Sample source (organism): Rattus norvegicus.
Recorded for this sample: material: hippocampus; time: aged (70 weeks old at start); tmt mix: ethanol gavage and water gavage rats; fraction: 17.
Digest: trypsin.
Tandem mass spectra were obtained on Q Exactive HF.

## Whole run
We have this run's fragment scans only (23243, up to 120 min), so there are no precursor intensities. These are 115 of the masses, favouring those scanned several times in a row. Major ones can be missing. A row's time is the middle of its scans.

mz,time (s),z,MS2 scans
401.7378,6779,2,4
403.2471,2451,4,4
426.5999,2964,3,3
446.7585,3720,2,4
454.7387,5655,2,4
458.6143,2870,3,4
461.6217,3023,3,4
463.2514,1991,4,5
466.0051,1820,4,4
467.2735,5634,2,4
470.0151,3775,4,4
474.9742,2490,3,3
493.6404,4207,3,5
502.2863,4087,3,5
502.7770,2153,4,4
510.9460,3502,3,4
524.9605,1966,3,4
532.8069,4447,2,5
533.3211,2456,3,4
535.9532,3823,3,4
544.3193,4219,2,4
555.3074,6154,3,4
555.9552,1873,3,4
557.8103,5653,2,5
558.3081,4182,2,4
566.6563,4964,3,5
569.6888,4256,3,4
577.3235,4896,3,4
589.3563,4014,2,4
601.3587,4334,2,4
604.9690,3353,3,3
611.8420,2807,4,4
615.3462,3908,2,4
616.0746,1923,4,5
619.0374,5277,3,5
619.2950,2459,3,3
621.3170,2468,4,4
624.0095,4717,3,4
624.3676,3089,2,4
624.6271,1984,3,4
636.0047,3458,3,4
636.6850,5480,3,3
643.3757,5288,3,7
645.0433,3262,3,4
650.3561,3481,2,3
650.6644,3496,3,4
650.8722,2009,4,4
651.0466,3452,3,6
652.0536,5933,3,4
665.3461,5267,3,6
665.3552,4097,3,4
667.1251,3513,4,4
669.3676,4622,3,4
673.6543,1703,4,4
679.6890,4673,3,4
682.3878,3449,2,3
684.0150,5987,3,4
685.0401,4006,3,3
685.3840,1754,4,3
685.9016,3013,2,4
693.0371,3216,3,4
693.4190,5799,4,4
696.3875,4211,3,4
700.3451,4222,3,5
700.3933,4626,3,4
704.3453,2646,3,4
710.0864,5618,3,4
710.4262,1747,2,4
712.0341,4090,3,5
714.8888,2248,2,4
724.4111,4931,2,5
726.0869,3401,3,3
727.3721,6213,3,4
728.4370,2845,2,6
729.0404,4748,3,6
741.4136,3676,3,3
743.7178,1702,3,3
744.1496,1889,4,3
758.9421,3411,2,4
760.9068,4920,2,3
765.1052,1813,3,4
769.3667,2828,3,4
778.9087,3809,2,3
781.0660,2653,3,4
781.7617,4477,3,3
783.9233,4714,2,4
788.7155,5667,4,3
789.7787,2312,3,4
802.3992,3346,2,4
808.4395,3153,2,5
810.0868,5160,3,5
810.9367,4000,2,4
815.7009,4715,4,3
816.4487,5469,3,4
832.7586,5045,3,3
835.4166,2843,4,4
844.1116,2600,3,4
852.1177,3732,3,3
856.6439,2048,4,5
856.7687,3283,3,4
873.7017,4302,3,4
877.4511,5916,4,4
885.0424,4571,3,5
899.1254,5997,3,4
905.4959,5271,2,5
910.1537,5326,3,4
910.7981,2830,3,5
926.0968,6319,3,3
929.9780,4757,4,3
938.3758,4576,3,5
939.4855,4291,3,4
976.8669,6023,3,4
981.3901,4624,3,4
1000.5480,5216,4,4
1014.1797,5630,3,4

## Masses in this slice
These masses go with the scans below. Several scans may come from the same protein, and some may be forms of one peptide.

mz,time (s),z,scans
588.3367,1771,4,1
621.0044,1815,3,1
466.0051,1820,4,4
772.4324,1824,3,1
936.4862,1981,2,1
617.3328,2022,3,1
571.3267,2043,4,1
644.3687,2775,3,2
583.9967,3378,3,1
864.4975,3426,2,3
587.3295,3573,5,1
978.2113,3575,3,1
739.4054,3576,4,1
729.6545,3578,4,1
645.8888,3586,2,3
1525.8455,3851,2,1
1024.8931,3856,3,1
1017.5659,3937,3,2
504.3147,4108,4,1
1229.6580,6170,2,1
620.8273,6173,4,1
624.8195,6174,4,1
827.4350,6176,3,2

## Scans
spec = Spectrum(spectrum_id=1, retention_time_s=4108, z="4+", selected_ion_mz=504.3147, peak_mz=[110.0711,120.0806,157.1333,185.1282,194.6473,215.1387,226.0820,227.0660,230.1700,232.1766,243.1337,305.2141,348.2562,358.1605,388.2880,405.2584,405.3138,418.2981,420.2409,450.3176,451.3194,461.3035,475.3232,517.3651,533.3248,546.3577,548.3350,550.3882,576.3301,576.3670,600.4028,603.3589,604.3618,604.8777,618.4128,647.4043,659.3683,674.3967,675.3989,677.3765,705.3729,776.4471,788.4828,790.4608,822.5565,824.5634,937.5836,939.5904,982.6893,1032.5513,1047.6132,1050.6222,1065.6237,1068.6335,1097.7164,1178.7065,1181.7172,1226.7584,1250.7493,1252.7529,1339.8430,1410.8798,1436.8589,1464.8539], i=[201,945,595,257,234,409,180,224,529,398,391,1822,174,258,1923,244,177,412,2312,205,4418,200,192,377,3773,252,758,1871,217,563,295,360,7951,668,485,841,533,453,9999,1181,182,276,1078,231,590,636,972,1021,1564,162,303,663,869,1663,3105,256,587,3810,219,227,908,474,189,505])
Likeliest peptide: (tmtpro)-DLAALEDK(tmtpro)VK(tmtpro) [firm, 99%]
Explained peaks: 157.1333 (LA-CO internal), 185.1282 (LA internal), 215.1387 (LE-CO internal), 243.1337 (LE internal), 305.2141 (tag ion), 358.1605 (LED internal), 420.2409 (b1), 451.3194 (y1), 533.3248 (b2), 548.3350 (DK(tmtpro) internal), 550.3882 (y2), 576.3670 (a3), 604.3618 (b3), 604.8777 (y5-H2O++), 647.4043 (a4), 659.3683 (EDK(tmtpro)-H2O internal), 675.3989 (b4), 677.3765 (EDK(tmtpro) internal), 776.4471 (EDK(tmtpro)V internal), 788.4828 (b5), 790.4608 (LEDK(tmtpro) internal), 982.6893 (y3), 1032.5513 (b7), 1097.7164 (y4), 1226.7584 (y5), 1339.8430 (y6), 1410.8798 (y7), 1436.8589 (a8), 1464.8539 (b8)

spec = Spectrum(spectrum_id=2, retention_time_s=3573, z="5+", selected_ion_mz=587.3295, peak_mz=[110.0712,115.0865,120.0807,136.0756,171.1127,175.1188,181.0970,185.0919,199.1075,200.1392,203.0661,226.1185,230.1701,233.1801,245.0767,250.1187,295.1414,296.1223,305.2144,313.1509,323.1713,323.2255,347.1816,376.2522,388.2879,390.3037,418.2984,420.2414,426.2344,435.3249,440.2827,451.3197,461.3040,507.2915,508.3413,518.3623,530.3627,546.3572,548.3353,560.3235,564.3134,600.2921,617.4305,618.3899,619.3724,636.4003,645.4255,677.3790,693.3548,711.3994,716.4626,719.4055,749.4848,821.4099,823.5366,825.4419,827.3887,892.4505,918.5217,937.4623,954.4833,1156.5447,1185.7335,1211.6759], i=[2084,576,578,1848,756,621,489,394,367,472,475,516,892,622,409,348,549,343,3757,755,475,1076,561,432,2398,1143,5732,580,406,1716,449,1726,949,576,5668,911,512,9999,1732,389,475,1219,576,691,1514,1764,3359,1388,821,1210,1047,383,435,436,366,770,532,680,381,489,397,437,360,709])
Likeliest peptide: (tmtpro)-LQVASDENYK(tmtpro)DPTNLQGK(tmtpro) [firm, 99%]
Explained peaks: 136.0756 (imm. Y), 171.1127 (VA internal), 181.0970 (PT-H2O internal), 199.1075 (PT internal), 203.0661 (SD internal), 245.0767 (DE internal), 295.1414 (PTN-H2O internal), 305.2144 (tag ion), 313.1509 (PTN internal), 390.3037 (a1), 418.2984 (b1), 426.2344 (PTNL internal), 451.3197 (y1), 508.3413 (y2), 518.3623 (a2), 546.3572 (b2), 548.3353 (K(tmtpro)D internal), 617.4305 (a3), 618.3899 (y3-H2O), 619.3724 (y3-NH3), 636.4003 (y3), 645.4255 (b3), 711.3994 (YK(tmtpro)D internal), 716.4626 (b4), 749.4848 (y4), 825.4419 (NYK(tmtpro)D internal), 918.5217 (b6)

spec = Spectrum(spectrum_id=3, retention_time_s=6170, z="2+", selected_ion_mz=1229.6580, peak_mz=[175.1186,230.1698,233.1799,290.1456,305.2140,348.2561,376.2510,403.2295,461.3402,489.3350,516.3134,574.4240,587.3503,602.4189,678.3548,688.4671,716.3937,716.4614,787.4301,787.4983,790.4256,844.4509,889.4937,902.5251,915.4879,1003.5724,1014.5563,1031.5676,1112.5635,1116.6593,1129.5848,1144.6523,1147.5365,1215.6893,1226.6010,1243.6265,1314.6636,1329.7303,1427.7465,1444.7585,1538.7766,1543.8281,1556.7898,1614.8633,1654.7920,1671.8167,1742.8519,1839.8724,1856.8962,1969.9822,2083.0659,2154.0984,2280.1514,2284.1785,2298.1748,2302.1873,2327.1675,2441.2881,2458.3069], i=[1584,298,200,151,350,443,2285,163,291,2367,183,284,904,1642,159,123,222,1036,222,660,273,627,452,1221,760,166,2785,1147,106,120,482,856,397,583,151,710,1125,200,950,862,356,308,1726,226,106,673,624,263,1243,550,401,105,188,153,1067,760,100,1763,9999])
Likeliest peptide: (tmtpro)-ALINADELANDVAGAEALLDR [firm, 99%]
Explained peaks: 175.1186 (y1), 290.1456 (y2), 305.2140 (tag ion), 348.2561 (a1), 376.2510 (b1), 403.2295 (y3), 461.3402 (a2), 489.3350 (b2), 516.3134 (y4), 574.4240 (a3), 587.3503 (y5), 602.4189 (b3), 688.4671 (a4), 716.3937 (y6), 716.4614 (b4), 787.4301 (y7), 787.4983 (b5), 844.4509 (y8), 902.5251 (b6), 915.4879 (y9), 1003.5724 (a7), 1014.5563 (y10), 1031.5676 (b7), 1112.5635 (y11-NH3), 1116.6593 (a8), 1129.5848 (y11), 1144.6523 (b8), 1215.6893 (b9), 1226.6010 (y12-NH3), 1243.6265 (y12), 1314.6636 (y13), 1329.7303 (b10), 1427.7465 (y14), 1444.7585 (b11), 1538.7766 (y15-H2O), 1543.8281 (b12), 1556.7898 (y15), 1614.8633 (b13), 1654.7920 (y16-NH3), 1671.8167 (y16), 1742.8519 (y17), 1839.8724 (y18-NH3), 1856.8962 (y18), 1969.9822 (y19), 2083.0659 (y20), 2284.1785 (b20), 2458.3069 (p)
Probably co-isolated: (tmtpro)-DIEQVPQQPTYVQALFDFDPQEDGELGFR (3+, m/z 1229.27): 678.3548 (y6), 790.4256 (b4), 889.4937 (b5), 1147.5365 (y10)

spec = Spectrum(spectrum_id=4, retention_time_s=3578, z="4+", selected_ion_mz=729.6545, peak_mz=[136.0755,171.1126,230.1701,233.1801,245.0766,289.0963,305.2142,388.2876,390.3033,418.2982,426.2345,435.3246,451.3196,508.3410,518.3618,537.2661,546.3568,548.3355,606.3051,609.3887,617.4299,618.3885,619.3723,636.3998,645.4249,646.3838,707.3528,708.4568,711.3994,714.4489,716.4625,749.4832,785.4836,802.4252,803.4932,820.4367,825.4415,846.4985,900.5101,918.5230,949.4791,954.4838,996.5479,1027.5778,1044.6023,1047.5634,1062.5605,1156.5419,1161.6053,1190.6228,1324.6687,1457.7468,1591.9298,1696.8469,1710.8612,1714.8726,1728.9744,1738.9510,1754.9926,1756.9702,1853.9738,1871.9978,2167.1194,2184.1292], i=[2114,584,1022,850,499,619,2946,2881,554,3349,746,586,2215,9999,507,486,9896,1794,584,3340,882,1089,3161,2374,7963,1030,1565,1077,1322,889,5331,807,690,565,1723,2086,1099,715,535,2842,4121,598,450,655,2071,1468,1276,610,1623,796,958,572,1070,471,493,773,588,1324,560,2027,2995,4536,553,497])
Relative to scan 2, this peptide measures about 17.02 Da lighter. The peaks in common include that scan's b2, b3, b4, b6, y1, y2, y3 and y4.
Likeliest peptide: (tmtpro)-LQVASDENYK(tmtpro)DPTN(-nh3)LQGK(tmtpro) [fair, 75%]
Explained peaks: 136.0755 (imm. Y), 171.1126 (VA internal), 245.0766 (DE internal), 305.2142 (tag ion), 390.3033 (a1), 418.2982 (b1), 451.3196 (y1), 508.3410 (y2), 518.3618 (a2), 537.2661 (PTN(-nh3)LQ internal), 546.3568 (b2), 548.3355 (K(tmtpro)D internal), 617.4299 (a3), 618.3885 (y3-H2O), 619.3723 (y3-NH3), 636.3998 (y3), 645.4249 (b3), 711.3994 (YK(tmtpro)D internal), 716.4625 (b4), 749.4832 (y4), 785.4836 (b5-H2O), 803.4932 (b5), 825.4415 (NYK(tmtpro)D internal), 846.4985 (y5), 900.5101 (b6-H2O), 918.5230 (b6), 1027.5778 (y7-NH3), 1044.6023 (y7), 1047.5634 (b7), 1161.6053 (b8), 1324.6687 (b9), 1591.9298 (y9), 1728.9744 (a10), 1738.9510 (b10-H2O), 1754.9926 (y10), 1756.9702 (b10), 1853.9738 (b11-H2O), 1871.9978 (b11), 2167.1194 (b14)

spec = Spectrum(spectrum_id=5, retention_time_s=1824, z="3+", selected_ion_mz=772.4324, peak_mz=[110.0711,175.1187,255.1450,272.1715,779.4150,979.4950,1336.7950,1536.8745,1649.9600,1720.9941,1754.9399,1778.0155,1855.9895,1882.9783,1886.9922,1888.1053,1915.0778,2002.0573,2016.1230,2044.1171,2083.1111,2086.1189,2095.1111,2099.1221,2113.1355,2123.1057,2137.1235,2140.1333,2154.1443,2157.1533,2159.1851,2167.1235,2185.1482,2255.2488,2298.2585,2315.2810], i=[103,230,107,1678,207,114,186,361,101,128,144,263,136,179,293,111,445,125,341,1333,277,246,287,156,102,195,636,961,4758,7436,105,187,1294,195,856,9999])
Likeliest peptide: no reliable match

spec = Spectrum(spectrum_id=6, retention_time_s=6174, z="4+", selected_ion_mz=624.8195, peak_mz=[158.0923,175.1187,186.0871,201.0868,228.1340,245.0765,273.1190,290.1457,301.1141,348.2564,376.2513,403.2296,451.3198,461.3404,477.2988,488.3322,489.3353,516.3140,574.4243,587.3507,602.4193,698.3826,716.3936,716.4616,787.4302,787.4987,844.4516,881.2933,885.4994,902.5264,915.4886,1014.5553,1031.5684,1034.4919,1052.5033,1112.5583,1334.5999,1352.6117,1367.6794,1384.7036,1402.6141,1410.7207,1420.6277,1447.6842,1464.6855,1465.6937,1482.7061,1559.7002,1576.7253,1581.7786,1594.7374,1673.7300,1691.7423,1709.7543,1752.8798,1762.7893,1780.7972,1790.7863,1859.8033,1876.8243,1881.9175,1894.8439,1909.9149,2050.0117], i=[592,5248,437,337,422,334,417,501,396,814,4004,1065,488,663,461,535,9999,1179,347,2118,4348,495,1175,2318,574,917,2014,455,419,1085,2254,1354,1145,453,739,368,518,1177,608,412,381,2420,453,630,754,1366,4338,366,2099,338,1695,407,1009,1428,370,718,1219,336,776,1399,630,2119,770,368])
Against scan 3, the neutral mass is about 37.95 Da heavier. The peaks in common include that scan's y3, y4, y5, y6, y7, y8, y9 and y10. Shifted by that mass: scan 3's b11 to 1482.7061, b12 to 1581.7786, y13 to 1352.6117, y14 to 1465.6937, y15 to 1594.7374.
Likeliest peptide: (tmtpro)-ALINADELANDVAGAEALLDR and a calcium ion in place of two protons (+37.947 Da), position not fixed by the fragments [good, 90%]
Explained peaks: 158.0923 (y1-NH3), 175.1187 (y1), 186.0871 (NA internal), 201.0868 (AE internal), 228.1340 (IN internal), 245.0765 (DE internal), 273.1190 (y2-NH3), 290.1457 (y2), 301.1141 (NAD internal), 348.2564 (a1), 376.2513 (b1), 403.2296 (y3), 461.3404 (a2), 489.3353 (b2), 516.3140 (y4), 574.4243 (a3), 587.3507 (y5), 602.4193 (b3), 698.3826 (y6-H2O), 716.3936 (y6), 716.4616 (b4), 787.4302 (y7), 787.4987 (b5), 844.4516 (y8), 885.4994 (b6-NH3), 902.5264 (b6), 915.4886 (y9), 1014.5553 (y10), 1031.5684 (b7), 1052.5033 (y20-NH3++), 1334.5999 (y13-H2O), 1352.6117 (y13), 1447.6842 (y14-H2O), 1464.6855 (b11-H2O), 1465.6937 (y14), 1482.7061 (b11), 1576.7253 (y15-H2O), 1581.7786 (b12), 1594.7374 (y15), 1691.7423 (y16-H2O), 1709.7543 (y16), 1762.7893 (y17-H2O), 1780.7972 (y17), 1876.8243 (y18-H2O), 1881.9175 (a16), 1894.8439 (y18), 1909.9149 (b16)

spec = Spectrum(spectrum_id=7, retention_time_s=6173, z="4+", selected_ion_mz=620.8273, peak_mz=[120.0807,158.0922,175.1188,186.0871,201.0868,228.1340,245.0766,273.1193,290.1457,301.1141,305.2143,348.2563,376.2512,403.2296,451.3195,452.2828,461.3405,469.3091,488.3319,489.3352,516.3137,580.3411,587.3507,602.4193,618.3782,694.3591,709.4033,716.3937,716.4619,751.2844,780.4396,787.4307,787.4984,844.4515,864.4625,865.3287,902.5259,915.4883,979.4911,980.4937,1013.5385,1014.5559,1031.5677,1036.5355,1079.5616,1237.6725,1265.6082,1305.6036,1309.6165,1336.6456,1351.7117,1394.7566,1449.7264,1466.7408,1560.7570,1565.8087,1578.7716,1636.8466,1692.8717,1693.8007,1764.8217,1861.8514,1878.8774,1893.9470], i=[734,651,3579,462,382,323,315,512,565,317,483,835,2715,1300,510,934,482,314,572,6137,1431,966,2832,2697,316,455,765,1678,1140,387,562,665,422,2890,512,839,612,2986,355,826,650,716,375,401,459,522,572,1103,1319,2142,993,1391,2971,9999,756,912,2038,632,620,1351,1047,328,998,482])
Against scan 3, the neutral mass is about 21.98 Da heavier. The peaks in common include scan 3's y3, y4, y5, y6, y7, y8, y9 and y10. Moved by the same mass: that scan's b11 to 1466.7408, b12 to 1565.8087, b13 to 1636.8466, y12 to 1265.6082, y13 to 1336.6456.
Likeliest peptide: (tmtpro)-ALINADELANDVAGAEALLDR and a sodium ion in place of a proton (+21.982 Da), position not fixed by the fragments [good, 90%]
Explained peaks: 158.0922 (y1-NH3), 175.1188 (y1), 186.0871 (NA internal), 201.0868 (AE internal), 228.1340 (IN internal), 245.0766 (DE internal), 273.1193 (y2-NH3), 290.1457 (y2), 301.1141 (NAD internal), 305.2143 (tag ion), 348.2563 (a1), 376.2512 (b1), 403.2296 (y3), 461.3405 (a2), 489.3352 (b2), 516.3137 (y4), 587.3507 (y5), 602.4193 (b3), 716.3937 (y6), 716.4619 (b4), 787.4307 (y7), 787.4984 (b5), 844.4515 (y8), 902.5259 (b6), 915.4883 (y9), 1014.5559 (y10), 1031.5677 (b7), 1265.6082 (y12), 1336.6456 (y13), 1449.7264 (y14), 1466.7408 (b11), 1560.7570 (y15-H2O), 1565.8087 (b12), 1578.7716 (y15), 1636.8466 (b13), 1693.8007 (y16), 1764.8217 (y17), 1861.8514 (y18-NH3), 1878.8774 (y18), 1893.9470 (b16)

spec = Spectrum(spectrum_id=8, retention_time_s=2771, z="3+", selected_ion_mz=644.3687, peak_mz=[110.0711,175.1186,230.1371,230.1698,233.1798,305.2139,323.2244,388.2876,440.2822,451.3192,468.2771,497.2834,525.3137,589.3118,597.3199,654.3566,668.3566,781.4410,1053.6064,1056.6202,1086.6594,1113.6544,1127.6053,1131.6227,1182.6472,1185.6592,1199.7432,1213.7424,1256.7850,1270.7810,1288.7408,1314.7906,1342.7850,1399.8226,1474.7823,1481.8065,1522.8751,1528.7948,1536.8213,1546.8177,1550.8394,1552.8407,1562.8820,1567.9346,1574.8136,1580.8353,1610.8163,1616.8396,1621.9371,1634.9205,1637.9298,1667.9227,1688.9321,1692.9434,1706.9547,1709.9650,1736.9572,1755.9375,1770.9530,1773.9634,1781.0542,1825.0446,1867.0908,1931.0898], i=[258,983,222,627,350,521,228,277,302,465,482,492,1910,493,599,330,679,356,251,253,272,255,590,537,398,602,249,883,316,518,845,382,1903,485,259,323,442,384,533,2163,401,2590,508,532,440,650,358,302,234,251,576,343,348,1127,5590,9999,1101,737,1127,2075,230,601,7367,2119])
Likeliest peptide: (tmtpro)-YEALK(tmtpro)EPM(ox)VAR [good, 90%]
Explained peaks: 175.1186 (y1), 305.2139 (tag ion), 440.2822 (a1), 468.2771 (b1), 525.3137 (y5-CH4SO), 589.3118 (y5), 597.3199 (b2), 654.3566 (y6-CH4SO), 668.3566 (b3), 781.4410 (b4), 1086.6594 (y7-CH4SO), 1199.7432 (y8-CH4SO), 1213.7424 (b5), 1270.7810 (y9-CH4SO), 1314.7906 (a6), 1342.7850 (b6), 1399.8226 (y10-CH4SO), 1522.8751 (b8-CH4SO), 1621.9371 (b9-CH4SO), 1667.9227 (b9-H2O), 1931.0898 (p)

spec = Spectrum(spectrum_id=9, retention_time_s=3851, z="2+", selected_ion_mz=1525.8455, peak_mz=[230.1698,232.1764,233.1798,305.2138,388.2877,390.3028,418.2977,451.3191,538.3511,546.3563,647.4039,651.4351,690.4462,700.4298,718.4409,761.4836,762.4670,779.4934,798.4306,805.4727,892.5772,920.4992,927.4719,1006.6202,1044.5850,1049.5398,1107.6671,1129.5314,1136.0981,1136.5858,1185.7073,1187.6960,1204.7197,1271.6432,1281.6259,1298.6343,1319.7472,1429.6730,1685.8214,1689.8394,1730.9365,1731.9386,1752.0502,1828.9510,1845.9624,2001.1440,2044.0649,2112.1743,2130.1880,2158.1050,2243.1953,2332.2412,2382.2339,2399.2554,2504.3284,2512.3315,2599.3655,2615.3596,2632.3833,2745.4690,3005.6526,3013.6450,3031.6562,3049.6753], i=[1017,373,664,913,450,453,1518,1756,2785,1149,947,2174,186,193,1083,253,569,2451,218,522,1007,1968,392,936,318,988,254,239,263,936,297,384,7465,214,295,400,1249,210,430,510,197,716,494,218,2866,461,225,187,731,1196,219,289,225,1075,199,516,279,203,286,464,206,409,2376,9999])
Likeliest peptide: (tmtpro)-LQTASDESYK(tmtpro)DPTNIQLSK(tmtpro) [firm, 99%]
Explained peaks: 305.2138 (tag ion), 390.3028 (a1), 418.2977 (b1), 451.3191 (y1), 538.3511 (y2), 546.3563 (b2), 647.4039 (b3), 651.4351 (y3), 690.4462 (a4), 700.4298 (b4-H2O), 718.4409 (b4), 761.4836 (y4-H2O), 762.4670 (y4-NH3), 779.4934 (y4), 798.4306 (SYK(tmtpro)D internal), 805.4727 (b5), 892.5772 (y5), 920.4992 (b6), 1006.6202 (y6), 1049.5398 (b7), 1107.6671 (y7), 1187.6960 (y8-NH3), 1204.7197 (y8), 1281.6259 (b9-H2O), 1319.7472 (y9), 1731.9386 (b10), 1752.0502 (y10), 1828.9510 (b11-H2O), 2382.2339 (b16-H2O), 2615.3596 (y18-H2O)

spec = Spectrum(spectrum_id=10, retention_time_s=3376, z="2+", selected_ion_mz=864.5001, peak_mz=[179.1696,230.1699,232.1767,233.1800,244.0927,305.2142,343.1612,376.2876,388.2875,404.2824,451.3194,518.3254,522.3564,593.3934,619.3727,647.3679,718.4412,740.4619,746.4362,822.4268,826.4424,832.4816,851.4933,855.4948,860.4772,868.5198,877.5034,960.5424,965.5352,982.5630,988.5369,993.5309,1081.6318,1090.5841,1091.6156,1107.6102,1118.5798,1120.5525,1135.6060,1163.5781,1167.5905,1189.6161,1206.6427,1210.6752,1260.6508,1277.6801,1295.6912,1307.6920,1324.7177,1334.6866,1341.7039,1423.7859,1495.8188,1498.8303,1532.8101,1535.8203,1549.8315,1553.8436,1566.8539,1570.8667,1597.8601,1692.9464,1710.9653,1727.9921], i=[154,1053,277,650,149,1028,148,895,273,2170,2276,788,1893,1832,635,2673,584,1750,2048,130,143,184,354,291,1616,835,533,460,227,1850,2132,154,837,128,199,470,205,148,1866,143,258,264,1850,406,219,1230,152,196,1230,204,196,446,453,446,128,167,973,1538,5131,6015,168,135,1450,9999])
Likeliest peptide: (tmtpro)-VNEVNQFAAK(tmtpro) [firm, 99%]
Explained peaks: 244.0927 (NE internal), 305.2142 (tag ion), 343.1612 (NEV internal), 376.2876 (a1), 404.2824 (b1), 451.3194 (y1), 518.3254 (b2), 522.3564 (y2), 593.3934 (y3), 619.3727 (a3), 647.3679 (b3), 718.4412 (a4), 740.4619 (y4), 746.4362 (b4), 832.4816 (a5), 851.4933 (y5-NH3), 855.4948 (p-H2O++), 860.4772 (b5), 868.5198 (y5), 960.5424 (a6), 965.5352 (y6-NH3), 982.5630 (y6), 988.5369 (b6), 1081.6318 (y7), 1107.6102 (a7), 1118.5798 (b7-NH3), 1135.6060 (b7), 1189.6161 (b8-NH3), 1206.6427 (b8), 1210.6752 (y8), 1260.6508 (b9-NH3), 1277.6801 (b9), 1307.6920 (y9-NH3), 1324.7177 (y9), 1727.9921 (p)

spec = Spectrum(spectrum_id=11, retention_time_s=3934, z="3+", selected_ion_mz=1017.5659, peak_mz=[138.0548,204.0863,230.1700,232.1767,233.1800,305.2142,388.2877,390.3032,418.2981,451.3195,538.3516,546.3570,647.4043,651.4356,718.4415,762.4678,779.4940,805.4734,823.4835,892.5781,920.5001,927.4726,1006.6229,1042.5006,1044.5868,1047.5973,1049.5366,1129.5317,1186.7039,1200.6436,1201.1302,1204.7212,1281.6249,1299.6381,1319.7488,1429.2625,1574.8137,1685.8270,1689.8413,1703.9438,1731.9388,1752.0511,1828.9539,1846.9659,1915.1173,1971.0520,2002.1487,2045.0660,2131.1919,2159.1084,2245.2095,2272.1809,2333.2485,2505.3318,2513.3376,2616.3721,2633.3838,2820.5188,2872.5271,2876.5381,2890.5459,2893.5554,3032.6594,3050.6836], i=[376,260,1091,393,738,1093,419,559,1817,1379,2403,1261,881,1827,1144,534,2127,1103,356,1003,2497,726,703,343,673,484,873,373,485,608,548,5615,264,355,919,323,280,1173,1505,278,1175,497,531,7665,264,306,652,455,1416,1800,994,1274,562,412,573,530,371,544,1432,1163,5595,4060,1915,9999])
The same neutral mass as scan 9, in a different charge state. Recurring here: scan 9's y2, y3, y4, y5, y6, y8, y9 and y10.
Likeliest peptide: (tmtpro)-LQTASDESYK(tmtpro)DPTNIQLSK(tmtpro) [firm, 99%]
Explained peaks: 305.2142 (tag ion), 390.3032 (a1), 418.2981 (b1), 451.3195 (y1), 538.3516 (y2), 546.3570 (b2), 647.4043 (b3), 651.4356 (y3), 718.4415 (b4), 762.4678 (y4-NH3), 779.4940 (y4), 805.4734 (b5), 892.5781 (y5), 920.5001 (b6), 1006.6229 (y6), 1049.5366 (b7), 1186.7039 (y8-H2O), 1204.7212 (y8), 1281.6249 (b9-H2O), 1299.6381 (b9), 1319.7488 (y9), 1703.9438 (a10), 1731.9388 (b10), 1752.0511 (y10), 1828.9539 (b11-H2O), 1846.9659 (b11), 1915.1173 (y11), 2002.1487 (y12), 2045.0660 (b13), 2131.1919 (y13), 2159.1084 (b14), 2272.1809 (b15), 2333.2485 (y15), 2505.3318 (y17), 2513.3376 (b17), 2616.3721 (y18-NH3), 2633.3838 (y18), 3050.6836 (p)

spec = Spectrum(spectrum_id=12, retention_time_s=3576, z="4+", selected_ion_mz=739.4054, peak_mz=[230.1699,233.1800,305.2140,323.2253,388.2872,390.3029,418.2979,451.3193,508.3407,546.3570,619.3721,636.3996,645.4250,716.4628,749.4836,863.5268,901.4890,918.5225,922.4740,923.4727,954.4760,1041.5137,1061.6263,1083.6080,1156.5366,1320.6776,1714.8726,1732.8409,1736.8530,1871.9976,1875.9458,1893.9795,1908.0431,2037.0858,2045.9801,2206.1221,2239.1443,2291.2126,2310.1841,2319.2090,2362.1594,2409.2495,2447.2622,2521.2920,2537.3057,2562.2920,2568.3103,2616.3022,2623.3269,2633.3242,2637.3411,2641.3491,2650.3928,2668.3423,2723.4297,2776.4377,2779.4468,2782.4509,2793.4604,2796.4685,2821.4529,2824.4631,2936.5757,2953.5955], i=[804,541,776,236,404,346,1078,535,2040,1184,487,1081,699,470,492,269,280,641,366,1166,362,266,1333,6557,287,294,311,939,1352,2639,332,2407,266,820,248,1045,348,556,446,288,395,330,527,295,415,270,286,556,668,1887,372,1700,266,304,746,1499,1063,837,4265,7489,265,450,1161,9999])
Relative to scan 2, the neutral mass is about 21.98 Da heavier. Shared peaks include that scan's b2, b3, b4, b6, y1, y2, y3 and y4.
Likeliest peptide: (tmtpro)-LQVASDENYK(tmtpro)DPTNLQGK(tmtpro) + a sodium ion in place of a proton (+21.982 Da) (site open) [good, 90%]
Explained peaks: 305.2140 (tag ion), 390.3029 (a1), 418.2979 (b1), 451.3193 (y1), 508.3407 (y2), 546.3570 (b2), 619.3721 (y3-NH3), 636.3996 (y3), 645.4250 (b3), 716.4628 (b4), 749.4836 (y4), 863.5268 (y5), 901.4890 (b6-NH3), 918.5225 (b6), 1061.6263 (y7), 1893.9795 (b11), 1908.0431 (y11), 2037.0858 (y12), 2206.1221 (b14), 2239.1443 (y14), 2291.2126 (a15), 2310.1841 (y15), 2319.2090 (b15), 2409.2495 (y16), 2447.2622 (b16), 2537.3057 (y17)

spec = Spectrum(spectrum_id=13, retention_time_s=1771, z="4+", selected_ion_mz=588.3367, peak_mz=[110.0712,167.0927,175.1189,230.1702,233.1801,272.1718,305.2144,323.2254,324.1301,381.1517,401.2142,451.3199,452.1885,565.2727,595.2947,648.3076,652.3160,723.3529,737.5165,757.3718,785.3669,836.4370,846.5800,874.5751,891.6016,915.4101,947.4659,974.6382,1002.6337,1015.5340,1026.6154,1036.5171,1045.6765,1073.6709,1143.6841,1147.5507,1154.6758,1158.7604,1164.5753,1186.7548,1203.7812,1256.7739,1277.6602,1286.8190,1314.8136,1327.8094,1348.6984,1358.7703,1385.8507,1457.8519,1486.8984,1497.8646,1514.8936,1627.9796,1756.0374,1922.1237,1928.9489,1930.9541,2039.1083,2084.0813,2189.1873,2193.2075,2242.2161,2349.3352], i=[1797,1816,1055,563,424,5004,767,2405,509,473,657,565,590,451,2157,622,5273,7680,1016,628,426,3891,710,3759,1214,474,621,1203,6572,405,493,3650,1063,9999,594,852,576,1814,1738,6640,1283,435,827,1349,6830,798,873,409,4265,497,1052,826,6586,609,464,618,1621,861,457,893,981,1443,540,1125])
Likeliest peptide: (tmtpro)-K(tmtpro)HQALQAEIAGH(cam)EPR [good, 90%]
Explained peaks: 110.0712 (imm. H), 175.1189 (y1), 272.1718 (y2), 305.2144 (tag ion), 324.1301 (H(cam)E internal), 381.1517 (GH(cam)E internal), 401.2142 (y3), 452.1885 (AGH(cam)E internal), 595.2947 (y4), 652.3160 (y5), 723.3529 (y6), 737.5165 (b1), 836.4370 (y7), 846.5800 (a2), 874.5751 (b2), 947.4659 (y8-H2O), 974.6382 (a3), 1002.6337 (b3), 1036.5171 (y9), 1045.6765 (a4), 1073.6709 (b4), 1147.5507 (y10-NH3), 1158.7604 (a5), 1164.5753 (y10), 1186.7548 (b5), 1277.6602 (y11), 1286.8190 (a6), 1314.8136 (b6), 1348.6984 (y12), 1385.8507 (b7), 1486.8984 (a8), 1497.8646 (b8-NH3), 1514.8936 (b8), 1627.9796 (b9), 1756.0374 (b11)

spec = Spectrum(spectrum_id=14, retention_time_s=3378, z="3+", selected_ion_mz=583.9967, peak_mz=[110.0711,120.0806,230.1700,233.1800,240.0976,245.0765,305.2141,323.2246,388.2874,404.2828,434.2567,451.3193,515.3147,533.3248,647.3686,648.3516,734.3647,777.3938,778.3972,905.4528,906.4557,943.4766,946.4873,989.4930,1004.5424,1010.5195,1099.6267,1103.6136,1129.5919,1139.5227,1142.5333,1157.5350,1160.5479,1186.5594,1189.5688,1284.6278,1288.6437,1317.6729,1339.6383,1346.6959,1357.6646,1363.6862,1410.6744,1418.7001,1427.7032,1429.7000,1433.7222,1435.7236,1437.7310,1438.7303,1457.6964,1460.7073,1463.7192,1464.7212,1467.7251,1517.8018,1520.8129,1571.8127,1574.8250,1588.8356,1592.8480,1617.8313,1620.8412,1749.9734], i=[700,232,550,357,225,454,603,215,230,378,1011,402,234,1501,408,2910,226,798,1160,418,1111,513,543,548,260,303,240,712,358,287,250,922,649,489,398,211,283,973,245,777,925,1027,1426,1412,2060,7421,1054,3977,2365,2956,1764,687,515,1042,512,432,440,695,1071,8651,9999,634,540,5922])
Likeliest peptide: unidentified

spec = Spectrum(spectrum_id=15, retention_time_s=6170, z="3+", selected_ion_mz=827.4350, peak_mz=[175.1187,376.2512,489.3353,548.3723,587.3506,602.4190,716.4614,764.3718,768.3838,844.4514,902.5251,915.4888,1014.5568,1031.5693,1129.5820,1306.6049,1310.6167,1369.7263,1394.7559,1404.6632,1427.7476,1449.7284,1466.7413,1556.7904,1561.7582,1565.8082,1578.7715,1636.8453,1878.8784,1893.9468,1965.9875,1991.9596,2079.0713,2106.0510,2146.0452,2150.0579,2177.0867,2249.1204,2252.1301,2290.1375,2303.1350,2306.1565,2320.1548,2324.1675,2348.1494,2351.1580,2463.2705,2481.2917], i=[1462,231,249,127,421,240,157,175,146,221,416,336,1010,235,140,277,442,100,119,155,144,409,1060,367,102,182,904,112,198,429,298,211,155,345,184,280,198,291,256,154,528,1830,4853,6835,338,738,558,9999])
The same neutral mass as scan 7, at another charge and at about the same time. A modification may sit on another residue here, which would move the fragments between the two sites. Recurring here: that scan's b16, y1, y5, y8, y9, y10, y15 and y18.
Likeliest peptide: (tmtpro)-ALINADELANDVAGAEALLDR with a sodium ion in place of a proton (+21.982 Da); the site is not settled [good, 90%]
Explained peaks: 175.1187 (y1), 376.2512 (b1), 489.3353 (b2), 587.3506 (y5), 602.4190 (b3), 716.4614 (b4), 844.4514 (y8), 902.5251 (b6), 915.4888 (y9), 1014.5568 (y10), 1129.5820 (y11), 1427.7476 (y14), 1466.7413 (b11), 1561.7582 (y15-NH3), 1565.8082 (b12), 1578.7715 (y15), 1636.8453 (b13), 1878.8784 (y18), 1893.9468 (b16), 1991.9596 (y19)

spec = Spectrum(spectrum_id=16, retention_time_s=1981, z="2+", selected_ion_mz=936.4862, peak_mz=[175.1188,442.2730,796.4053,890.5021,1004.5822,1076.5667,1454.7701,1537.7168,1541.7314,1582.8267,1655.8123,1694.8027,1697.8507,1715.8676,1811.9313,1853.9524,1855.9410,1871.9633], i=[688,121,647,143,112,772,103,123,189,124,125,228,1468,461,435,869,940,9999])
Likeliest peptide: (tmtpro)-HALLEADVAAHQDR and a sodium ion in place of a proton (+21.982 Da), position not fixed by the fragments [tentative, 40%]
Explained peaks: 175.1188 (y1), 442.2730 (b1), 796.4053 (y7), 890.5021 (b5), 1076.5667 (b7), 1454.7701 (b11), 1582.8267 (b12), 1697.8507 (b13), 1871.9633 (p)

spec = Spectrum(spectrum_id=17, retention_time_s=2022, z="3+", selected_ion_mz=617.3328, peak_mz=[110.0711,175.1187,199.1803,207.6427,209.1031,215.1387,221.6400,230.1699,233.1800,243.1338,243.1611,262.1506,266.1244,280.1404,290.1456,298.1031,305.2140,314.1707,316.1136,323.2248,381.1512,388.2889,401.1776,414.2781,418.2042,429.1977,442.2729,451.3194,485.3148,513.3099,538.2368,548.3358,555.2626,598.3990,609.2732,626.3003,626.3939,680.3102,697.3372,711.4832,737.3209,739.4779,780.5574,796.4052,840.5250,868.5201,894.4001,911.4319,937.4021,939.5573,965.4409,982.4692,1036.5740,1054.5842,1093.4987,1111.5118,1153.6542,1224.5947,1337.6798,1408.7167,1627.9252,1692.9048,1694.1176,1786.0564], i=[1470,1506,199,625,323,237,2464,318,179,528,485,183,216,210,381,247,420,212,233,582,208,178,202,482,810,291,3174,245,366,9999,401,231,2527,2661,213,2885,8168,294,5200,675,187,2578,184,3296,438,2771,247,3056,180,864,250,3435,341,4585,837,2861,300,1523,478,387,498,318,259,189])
Likeliest peptide: (tmtpro)-HALLEADVAAHQDR [firm, 99%]
Explained peaks: 110.0711 (imm. H), 175.1187 (y1), 209.1031 (AH internal), 215.1387 (LE-CO internal), 221.6400 (b1++), 243.1338 (LE internal), 266.1244 (HQ internal), 280.1404 (AAH internal), 290.1456 (y2), 298.1031 (EAD-H2O internal), 305.2140 (tag ion), 314.1707 (LEA internal), 316.1136 (EAD internal), 381.1512 (HQD internal), 401.1776 (y3-NH3), 414.2781 (a1), 418.2042 (y3), 429.1977 (LEAD internal), 442.2729 (b1), 485.3148 (a2), 513.3099 (b2), 538.2368 (y4-NH3), 555.2626 (y4), 598.3990 (a3), 609.2732 (y5-NH3), 626.3003 (y5), 626.3939 (b3), 680.3102 (y6-NH3), 697.3372 (y6), 711.4832 (a4), 739.4779 (b4), 796.4052 (y7), 840.5250 (a5), 868.5201 (b5), 894.4001 (y8-NH3), 911.4319 (y8), 939.5573 (b6), 965.4409 (y9-NH3), 982.4692 (y9), 1036.5740 (b7-H2O), 1054.5842 (b7), 1093.4987 (y10-H2O), 1111.5118 (y10), 1153.6542 (b8), 1224.5947 (y11), 1337.6798 (y12), 1408.7167 (y13)

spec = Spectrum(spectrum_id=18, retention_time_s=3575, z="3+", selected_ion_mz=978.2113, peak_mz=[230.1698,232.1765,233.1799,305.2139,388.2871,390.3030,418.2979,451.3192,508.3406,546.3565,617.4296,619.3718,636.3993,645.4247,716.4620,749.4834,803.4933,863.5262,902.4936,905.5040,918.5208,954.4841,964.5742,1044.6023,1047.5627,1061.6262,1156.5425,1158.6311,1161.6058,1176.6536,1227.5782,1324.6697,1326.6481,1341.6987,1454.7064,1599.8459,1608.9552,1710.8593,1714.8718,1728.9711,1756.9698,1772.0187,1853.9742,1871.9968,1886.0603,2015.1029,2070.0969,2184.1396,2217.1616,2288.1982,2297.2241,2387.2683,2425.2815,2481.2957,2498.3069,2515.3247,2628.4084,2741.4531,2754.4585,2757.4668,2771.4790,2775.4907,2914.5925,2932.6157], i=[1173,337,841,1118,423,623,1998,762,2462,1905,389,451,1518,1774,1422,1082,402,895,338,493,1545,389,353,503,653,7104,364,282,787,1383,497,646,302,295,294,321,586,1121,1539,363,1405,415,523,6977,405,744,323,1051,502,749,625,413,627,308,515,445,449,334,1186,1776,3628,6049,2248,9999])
The same neutral mass as scan 2, in a different charge state and at about the same time. Shared peaks include scan 2's b2, b3, b4, b6, y1, y2, y3 and y4.
Likeliest peptide: (tmtpro)-LQVASDENYK(tmtpro)DPTNLQGK(tmtpro) [firm, 99%]
Explained peaks: 305.2139 (tag ion), 390.3030 (a1), 418.2979 (b1), 451.3192 (y1), 508.3406 (y2), 546.3565 (b2), 617.4296 (a3), 619.3718 (y3-NH3), 636.3993 (y3), 645.4247 (b3), 716.4620 (b4), 749.4834 (y4), 803.4933 (b5), 863.5262 (y5), 918.5208 (b6), 964.5742 (y6), 1044.6023 (y7-NH3), 1047.5627 (b7), 1061.6262 (y7), 1161.6058 (b8), 1176.6536 (y8), 1324.6697 (b9), 1608.9552 (y9), 1728.9711 (a10), 1756.9698 (b10), 1772.0187 (y10), 1853.9742 (b11-H2O), 1871.9968 (b11), 1886.0603 (y11), 2015.1029 (y12), 2070.0969 (b13), 2184.1396 (b14), 2217.1616 (y14), 2288.1982 (y15), 2297.2241 (b15), 2387.2683 (y16), 2425.2815 (b16), 2498.3069 (y17-NH3), 2515.3247 (y17), 2932.6157 (p)

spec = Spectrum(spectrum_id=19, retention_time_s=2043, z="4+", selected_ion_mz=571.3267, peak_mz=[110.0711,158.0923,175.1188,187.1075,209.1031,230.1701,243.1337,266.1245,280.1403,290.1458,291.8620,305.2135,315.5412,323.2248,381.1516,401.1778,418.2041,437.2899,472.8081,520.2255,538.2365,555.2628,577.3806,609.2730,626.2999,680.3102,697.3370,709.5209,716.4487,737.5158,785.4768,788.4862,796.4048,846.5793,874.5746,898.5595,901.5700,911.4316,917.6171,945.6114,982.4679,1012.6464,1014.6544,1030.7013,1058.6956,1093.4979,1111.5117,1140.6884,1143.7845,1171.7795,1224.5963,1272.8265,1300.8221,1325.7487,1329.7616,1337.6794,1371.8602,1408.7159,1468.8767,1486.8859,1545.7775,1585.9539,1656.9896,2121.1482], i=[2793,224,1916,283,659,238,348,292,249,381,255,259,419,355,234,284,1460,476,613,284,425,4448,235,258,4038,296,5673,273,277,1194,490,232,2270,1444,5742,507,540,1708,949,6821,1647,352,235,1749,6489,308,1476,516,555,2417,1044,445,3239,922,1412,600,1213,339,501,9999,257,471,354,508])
Relative to scan 17, this peptide measures about 432.30 Da heavier. The peaks in common include that scan's y6, y7, y8, y9, y10, y11, y12 and y13. Shifted by that mass: scan 17's b1 to 874.5746 (b2 here), b2 to 945.6114 (b3 here), b3 to 1058.6956 (b4 here), b4 to 1171.7795 (b5 here), b5 to 1300.8221 (b6 here).
Likeliest peptide: (tmtpro)-K(tmtpro)HALLEADVAAHQDR [firm, 99%]
Explained peaks: 110.0711 (imm. H), 158.0923 (y1-NH3), 175.1188 (y1), 209.1031 (HA internal), 243.1337 (LE internal), 266.1245 (HQ internal), 280.1403 (AAH internal), 290.1458 (y2), 305.2135 (tag ion), 381.1516 (HQD internal), 401.1778 (y3-NH3), 418.2041 (y3), 538.2365 (y4-NH3), 555.2628 (y4), 609.2730 (y5-NH3), 626.2999 (y5), 680.3102 (y6-NH3), 697.3370 (y6), 709.5209 (a1), 737.5158 (b1), 796.4048 (y7), 846.5793 (a2), 874.5746 (b2), 911.4316 (y8), 917.6171 (a3), 945.6114 (b3), 982.4679 (y9), 1030.7013 (a4), 1058.6956 (b4), 1093.4979 (y10-H2O), 1111.5117 (y10), 1143.7845 (a5), 1171.7795 (b5), 1224.5963 (y11), 1272.8265 (a6), 1300.8221 (b6), 1337.6794 (y12), 1371.8602 (b7), 1408.7159 (y13), 1468.8767 (b8-H2O), 1486.8859 (b8), 1545.7775 (y14), 1585.9539 (b9), 1656.9896 (b10)

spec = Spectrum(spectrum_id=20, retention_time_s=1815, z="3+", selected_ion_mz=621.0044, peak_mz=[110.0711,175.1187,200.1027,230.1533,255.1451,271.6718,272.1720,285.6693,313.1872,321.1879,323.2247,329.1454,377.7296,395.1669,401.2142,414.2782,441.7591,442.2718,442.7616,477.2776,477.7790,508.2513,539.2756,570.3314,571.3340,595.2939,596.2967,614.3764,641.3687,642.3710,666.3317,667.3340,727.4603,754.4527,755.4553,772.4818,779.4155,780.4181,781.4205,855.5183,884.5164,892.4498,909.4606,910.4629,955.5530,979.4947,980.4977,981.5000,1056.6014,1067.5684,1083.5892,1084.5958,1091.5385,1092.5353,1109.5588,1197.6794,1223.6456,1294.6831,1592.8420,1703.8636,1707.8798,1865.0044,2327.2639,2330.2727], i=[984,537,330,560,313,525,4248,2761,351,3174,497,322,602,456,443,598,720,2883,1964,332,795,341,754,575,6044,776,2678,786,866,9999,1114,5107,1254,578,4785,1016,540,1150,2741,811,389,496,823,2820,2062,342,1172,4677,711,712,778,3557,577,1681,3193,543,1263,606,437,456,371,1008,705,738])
Compared with scan 13, this peptide measures about 489.33 Da lighter. Recurring here: that scan's y1, y2 and y3.
Likeliest peptide: (tmtpro)-HQALQAEIAGHEPR [firm, 99%]
Explained peaks: 110.0711 (imm. H), 175.1187 (y1), 255.1451 (y2-NH3), 272.1720 (y2), 285.6693 (b2++), 313.1872 (QAL internal), 321.1879 (b3++), 329.1454 (QAE internal), 377.7296 (b4++), 395.1669 (AGHE internal), 401.2142 (y3), 414.2782 (a1), 441.7591 (b5++), 442.2718 (b1), 477.2776 (b6++), 570.3314 (b2), 595.2939 (y5), 641.3687 (b3), 666.3317 (y6), 754.4527 (b4), 779.4155 (y7), 979.4947 (y9)

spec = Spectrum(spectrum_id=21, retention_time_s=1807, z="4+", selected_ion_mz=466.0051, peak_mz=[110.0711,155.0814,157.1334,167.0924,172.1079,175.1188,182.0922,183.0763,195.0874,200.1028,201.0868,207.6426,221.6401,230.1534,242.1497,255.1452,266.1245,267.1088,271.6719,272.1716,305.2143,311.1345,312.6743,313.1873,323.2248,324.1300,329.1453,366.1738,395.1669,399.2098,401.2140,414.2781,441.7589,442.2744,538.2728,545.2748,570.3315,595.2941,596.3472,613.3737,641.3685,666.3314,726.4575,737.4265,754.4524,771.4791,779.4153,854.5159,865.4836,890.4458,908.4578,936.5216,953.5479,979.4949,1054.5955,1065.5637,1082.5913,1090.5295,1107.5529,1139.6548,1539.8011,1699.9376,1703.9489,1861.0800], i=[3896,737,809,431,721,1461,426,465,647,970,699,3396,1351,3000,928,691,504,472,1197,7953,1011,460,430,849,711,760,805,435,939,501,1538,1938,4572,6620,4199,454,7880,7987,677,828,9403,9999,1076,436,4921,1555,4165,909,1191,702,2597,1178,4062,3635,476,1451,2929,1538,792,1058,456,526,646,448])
The same neutral mass as scan 20, at another charge and at about the same time. Shared peaks include that scan's b5++, y1, y2, y3, y5, y6, y7 and y9.
Likeliest peptide: (tmtpro)-HQALQAEIAGHEPR [firm, 99%]
Explained peaks: 110.0711 (imm. H), 167.0924 (GH-CO internal), 172.1079 (QA-CO internal), 175.1188 (y1), 183.0763 (AE-H2O internal), 195.0874 (GH internal), 200.1028 (QA internal), 201.0868 (AE internal), 221.6401 (b1++), 242.1497 (LQ internal), 255.1452 (y2-NH3), 266.1245 (AGH internal), 267.1088 (HE internal), 272.1716 (y2), 305.2143 (tag ion), 311.1345 (QAE-H2O internal), 312.6743 (b3-NH3++), 313.1873 (QAL internal), 324.1300 (GHE internal), 329.1453 (QAE internal), 395.1669 (AGHE internal), 401.2140 (y3), 414.2781 (a1), 441.7589 (b5++), 442.2744 (b1), 538.2728 (y4), 545.2748 (y10-H2O++), 570.3315 (b2), 595.2941 (y5), 613.3737 (a3), 641.3685 (b3), 666.3314 (y6), 726.4575 (a4), 737.4265 (b4-NH3), 754.4524 (b4), 779.4153 (y7), 865.4836 (b5-NH3), 890.4458 (y8-H2O), 908.4578 (y8), 936.5216 (b6-NH3), 953.5479 (b6), 979.4949 (y9), 1054.5955 (a7), 1065.5637 (b7-NH3), 1082.5913 (b7), 1090.5295 (y10-NH3), 1107.5529 (y10)

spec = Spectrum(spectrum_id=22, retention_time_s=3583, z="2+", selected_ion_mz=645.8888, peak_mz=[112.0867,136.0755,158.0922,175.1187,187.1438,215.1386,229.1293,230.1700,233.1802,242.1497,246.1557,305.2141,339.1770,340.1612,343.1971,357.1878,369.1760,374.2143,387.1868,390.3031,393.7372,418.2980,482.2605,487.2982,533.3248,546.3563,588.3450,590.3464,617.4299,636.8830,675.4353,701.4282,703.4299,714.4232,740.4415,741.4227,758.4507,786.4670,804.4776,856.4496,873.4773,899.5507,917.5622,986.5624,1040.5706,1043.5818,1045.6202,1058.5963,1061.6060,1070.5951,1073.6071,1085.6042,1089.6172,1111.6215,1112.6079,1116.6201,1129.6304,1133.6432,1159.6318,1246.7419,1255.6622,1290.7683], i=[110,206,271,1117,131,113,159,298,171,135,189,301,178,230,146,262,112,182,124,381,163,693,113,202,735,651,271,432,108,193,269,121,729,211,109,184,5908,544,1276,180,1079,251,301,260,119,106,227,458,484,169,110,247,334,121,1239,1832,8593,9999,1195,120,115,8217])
Likeliest peptide: (tmtpro)-IDGITIQAR [firm, 99%]
Explained peaks: 112.0867 (imm. R-NH3), 158.0922 (y1-NH3), 175.1187 (y1), 229.1293 (y2-NH3), 246.1557 (y2), 305.2141 (tag ion), 343.1971 (TIQ internal), 357.1878 (y3-NH3), 374.2143 (y3), 387.1868 (DGIT internal), 390.3031 (a1), 418.2980 (b1), 487.2982 (y4), 533.3248 (b2), 588.3450 (y5), 590.3464 (b3), 636.8830 (p-H2O++), 675.4353 (a4), 701.4282 (y6), 703.4299 (b4), 740.4415 (y7-H2O), 741.4227 (y7-NH3), 758.4507 (y7), 786.4670 (b5-H2O), 804.4776 (b5), 856.4496 (y8-NH3), 873.4773 (y8), 899.5507 (b6-H2O), 917.5622 (b6), 1045.6202 (b7), 1290.7683 (p)

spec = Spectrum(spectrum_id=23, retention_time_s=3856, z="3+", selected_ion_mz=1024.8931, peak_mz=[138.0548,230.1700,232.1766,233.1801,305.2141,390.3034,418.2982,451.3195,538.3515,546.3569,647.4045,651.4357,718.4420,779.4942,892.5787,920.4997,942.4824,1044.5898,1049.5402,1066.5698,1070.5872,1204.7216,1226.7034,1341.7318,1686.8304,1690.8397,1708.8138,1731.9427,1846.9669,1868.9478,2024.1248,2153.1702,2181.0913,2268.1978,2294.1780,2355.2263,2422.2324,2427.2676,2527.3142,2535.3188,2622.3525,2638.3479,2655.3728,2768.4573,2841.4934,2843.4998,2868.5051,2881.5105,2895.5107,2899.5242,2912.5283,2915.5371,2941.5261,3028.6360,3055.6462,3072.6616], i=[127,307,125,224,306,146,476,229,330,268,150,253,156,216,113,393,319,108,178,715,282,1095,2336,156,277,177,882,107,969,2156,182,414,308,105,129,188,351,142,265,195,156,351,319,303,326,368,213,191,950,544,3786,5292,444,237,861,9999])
Relative to scan 9, this peptide measures about 21.98 Da heavier. Recurring here: that scan's b7, b10, y1, y2, y3, y4, y5 and y8. Shifted by that mass: that scan's y9 to 1341.7318.
Likeliest peptide: (tmtpro)-LQTASDESYK(tmtpro)DPTNIQLSK(tmtpro) + a sodium ion in place of a proton (+21.982 Da) (site open) [good, 90%]
Explained peaks: 305.2141 (tag ion), 390.3034 (a1), 418.2982 (b1), 451.3195 (y1), 538.3515 (y2), 546.3569 (b2), 647.4045 (b3), 651.4357 (y3), 718.4420 (b4), 779.4942 (y4), 892.5787 (y5), 920.4997 (b6), 1049.5402 (b7), 1204.7216 (y8), 1341.7318 (y9), 1731.9427 (b10), 1868.9478 (b11), 2024.1248 (y12), 2153.1702 (y13), 2181.0913 (b14), 2268.1978 (y14), 2294.1780 (b15), 2355.2263 (y15), 2422.2324 (b16), 2527.3142 (y17), 2535.3188 (b17), 2622.3525 (b18), 2638.3479 (y18-NH3), 2655.3728 (y18), 3072.6616 (p)

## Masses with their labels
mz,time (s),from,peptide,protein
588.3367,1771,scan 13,(tmtpro)-K(tmtpro)HQALQAEIAGH(cam)EPR,Sptan1
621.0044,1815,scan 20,(tmtpro)-HQALQAEIAGHEPR,Sptan1
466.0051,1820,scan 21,(tmtpro)-HQALQAEIAGHEPR,Sptan1
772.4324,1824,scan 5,unknown,-
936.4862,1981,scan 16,"(tmtpro)-HALLEADVAAHQDR and a sodium ion in place of a proton (+21.982 Da), position not fixed by the fragments (only a guess)","Sptan1, if the peptide is right"
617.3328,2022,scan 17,(tmtpro)-HALLEADVAAHQDR,Sptan1
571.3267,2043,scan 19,(tmtpro)-K(tmtpro)HALLEADVAAHQDR,Sptan1
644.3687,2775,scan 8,(tmtpro)-YEALK(tmtpro)EPM(ox)VAR,Sptan1
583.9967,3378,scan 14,unknown,-
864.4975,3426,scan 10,(tmtpro)-VNEVNQFAAK(tmtpro),Sptan1
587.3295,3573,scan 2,(tmtpro)-LQVASDENYK(tmtpro)DPTNLQGK(tmtpro),Sptan1
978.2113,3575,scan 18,(tmtpro)-LQVASDENYK(tmtpro)DPTNLQGK(tmtpro),Sptan1
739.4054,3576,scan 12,"(tmtpro)-LQVASDENYK(tmtpro)DPTNLQGK(tmtpro), carrying a sodium ion in place of a proton (+21.982 Da) at an undetermined site",Sptan1
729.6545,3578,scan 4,(tmtpro)-LQVASDENYK(tmtpro)DPTN(-nh3)LQGK(tmtpro) (uncertain),"Sptan1, if the peptide is right"
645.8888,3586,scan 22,(tmtpro)-IDGITIQAR,Sptan1
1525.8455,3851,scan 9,(tmtpro)-LQTASDESYK(tmtpro)DPTNIQLSK(tmtpro),a variant or close relative of Sptan1
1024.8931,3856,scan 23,"(tmtpro)-LQTASDESYK(tmtpro)DPTNIQLSK(tmtpro) plus a sodium ion in place of a proton (+21.982 Da), site not determined",a variant or close relative of Sptan1
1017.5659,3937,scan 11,(tmtpro)-LQTASDESYK(tmtpro)DPTNIQLSK(tmtpro),a variant or close relative of Sptan1
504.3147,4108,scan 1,(tmtpro)-DLAALEDK(tmtpro)VK(tmtpro),Sptan1
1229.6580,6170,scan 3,(tmtpro)-ALINADELANDVAGAEALLDR,Sptan1
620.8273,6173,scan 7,"(tmtpro)-ALINADELANDVAGAEALLDR, carrying a sodium ion in place of a proton (+21.982 Da) at an undetermined site",Sptan1
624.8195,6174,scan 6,"(tmtpro)-ALINADELANDVAGAEALLDR plus a calcium ion in place of two protons (+37.947 Da), site not determined",Sptan1
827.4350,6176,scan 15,"(tmtpro)-ALINADELANDVAGAEALLDR and a sodium ion in place of a proton (+21.982 Da), position not fixed by the fragments",Sptan1

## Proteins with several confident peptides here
- Scans 1, 2, 3, 6, 7, 8, 9, 10, 11, 12, 13, 15, 17, 18, 19, 20, 21, 22 and 23: 11 peptides of Spectrin alpha chain, non-erythrocytic 1 (Sptan1, P16086) or of its close relatives. Scans 4 and 16 may belong here too.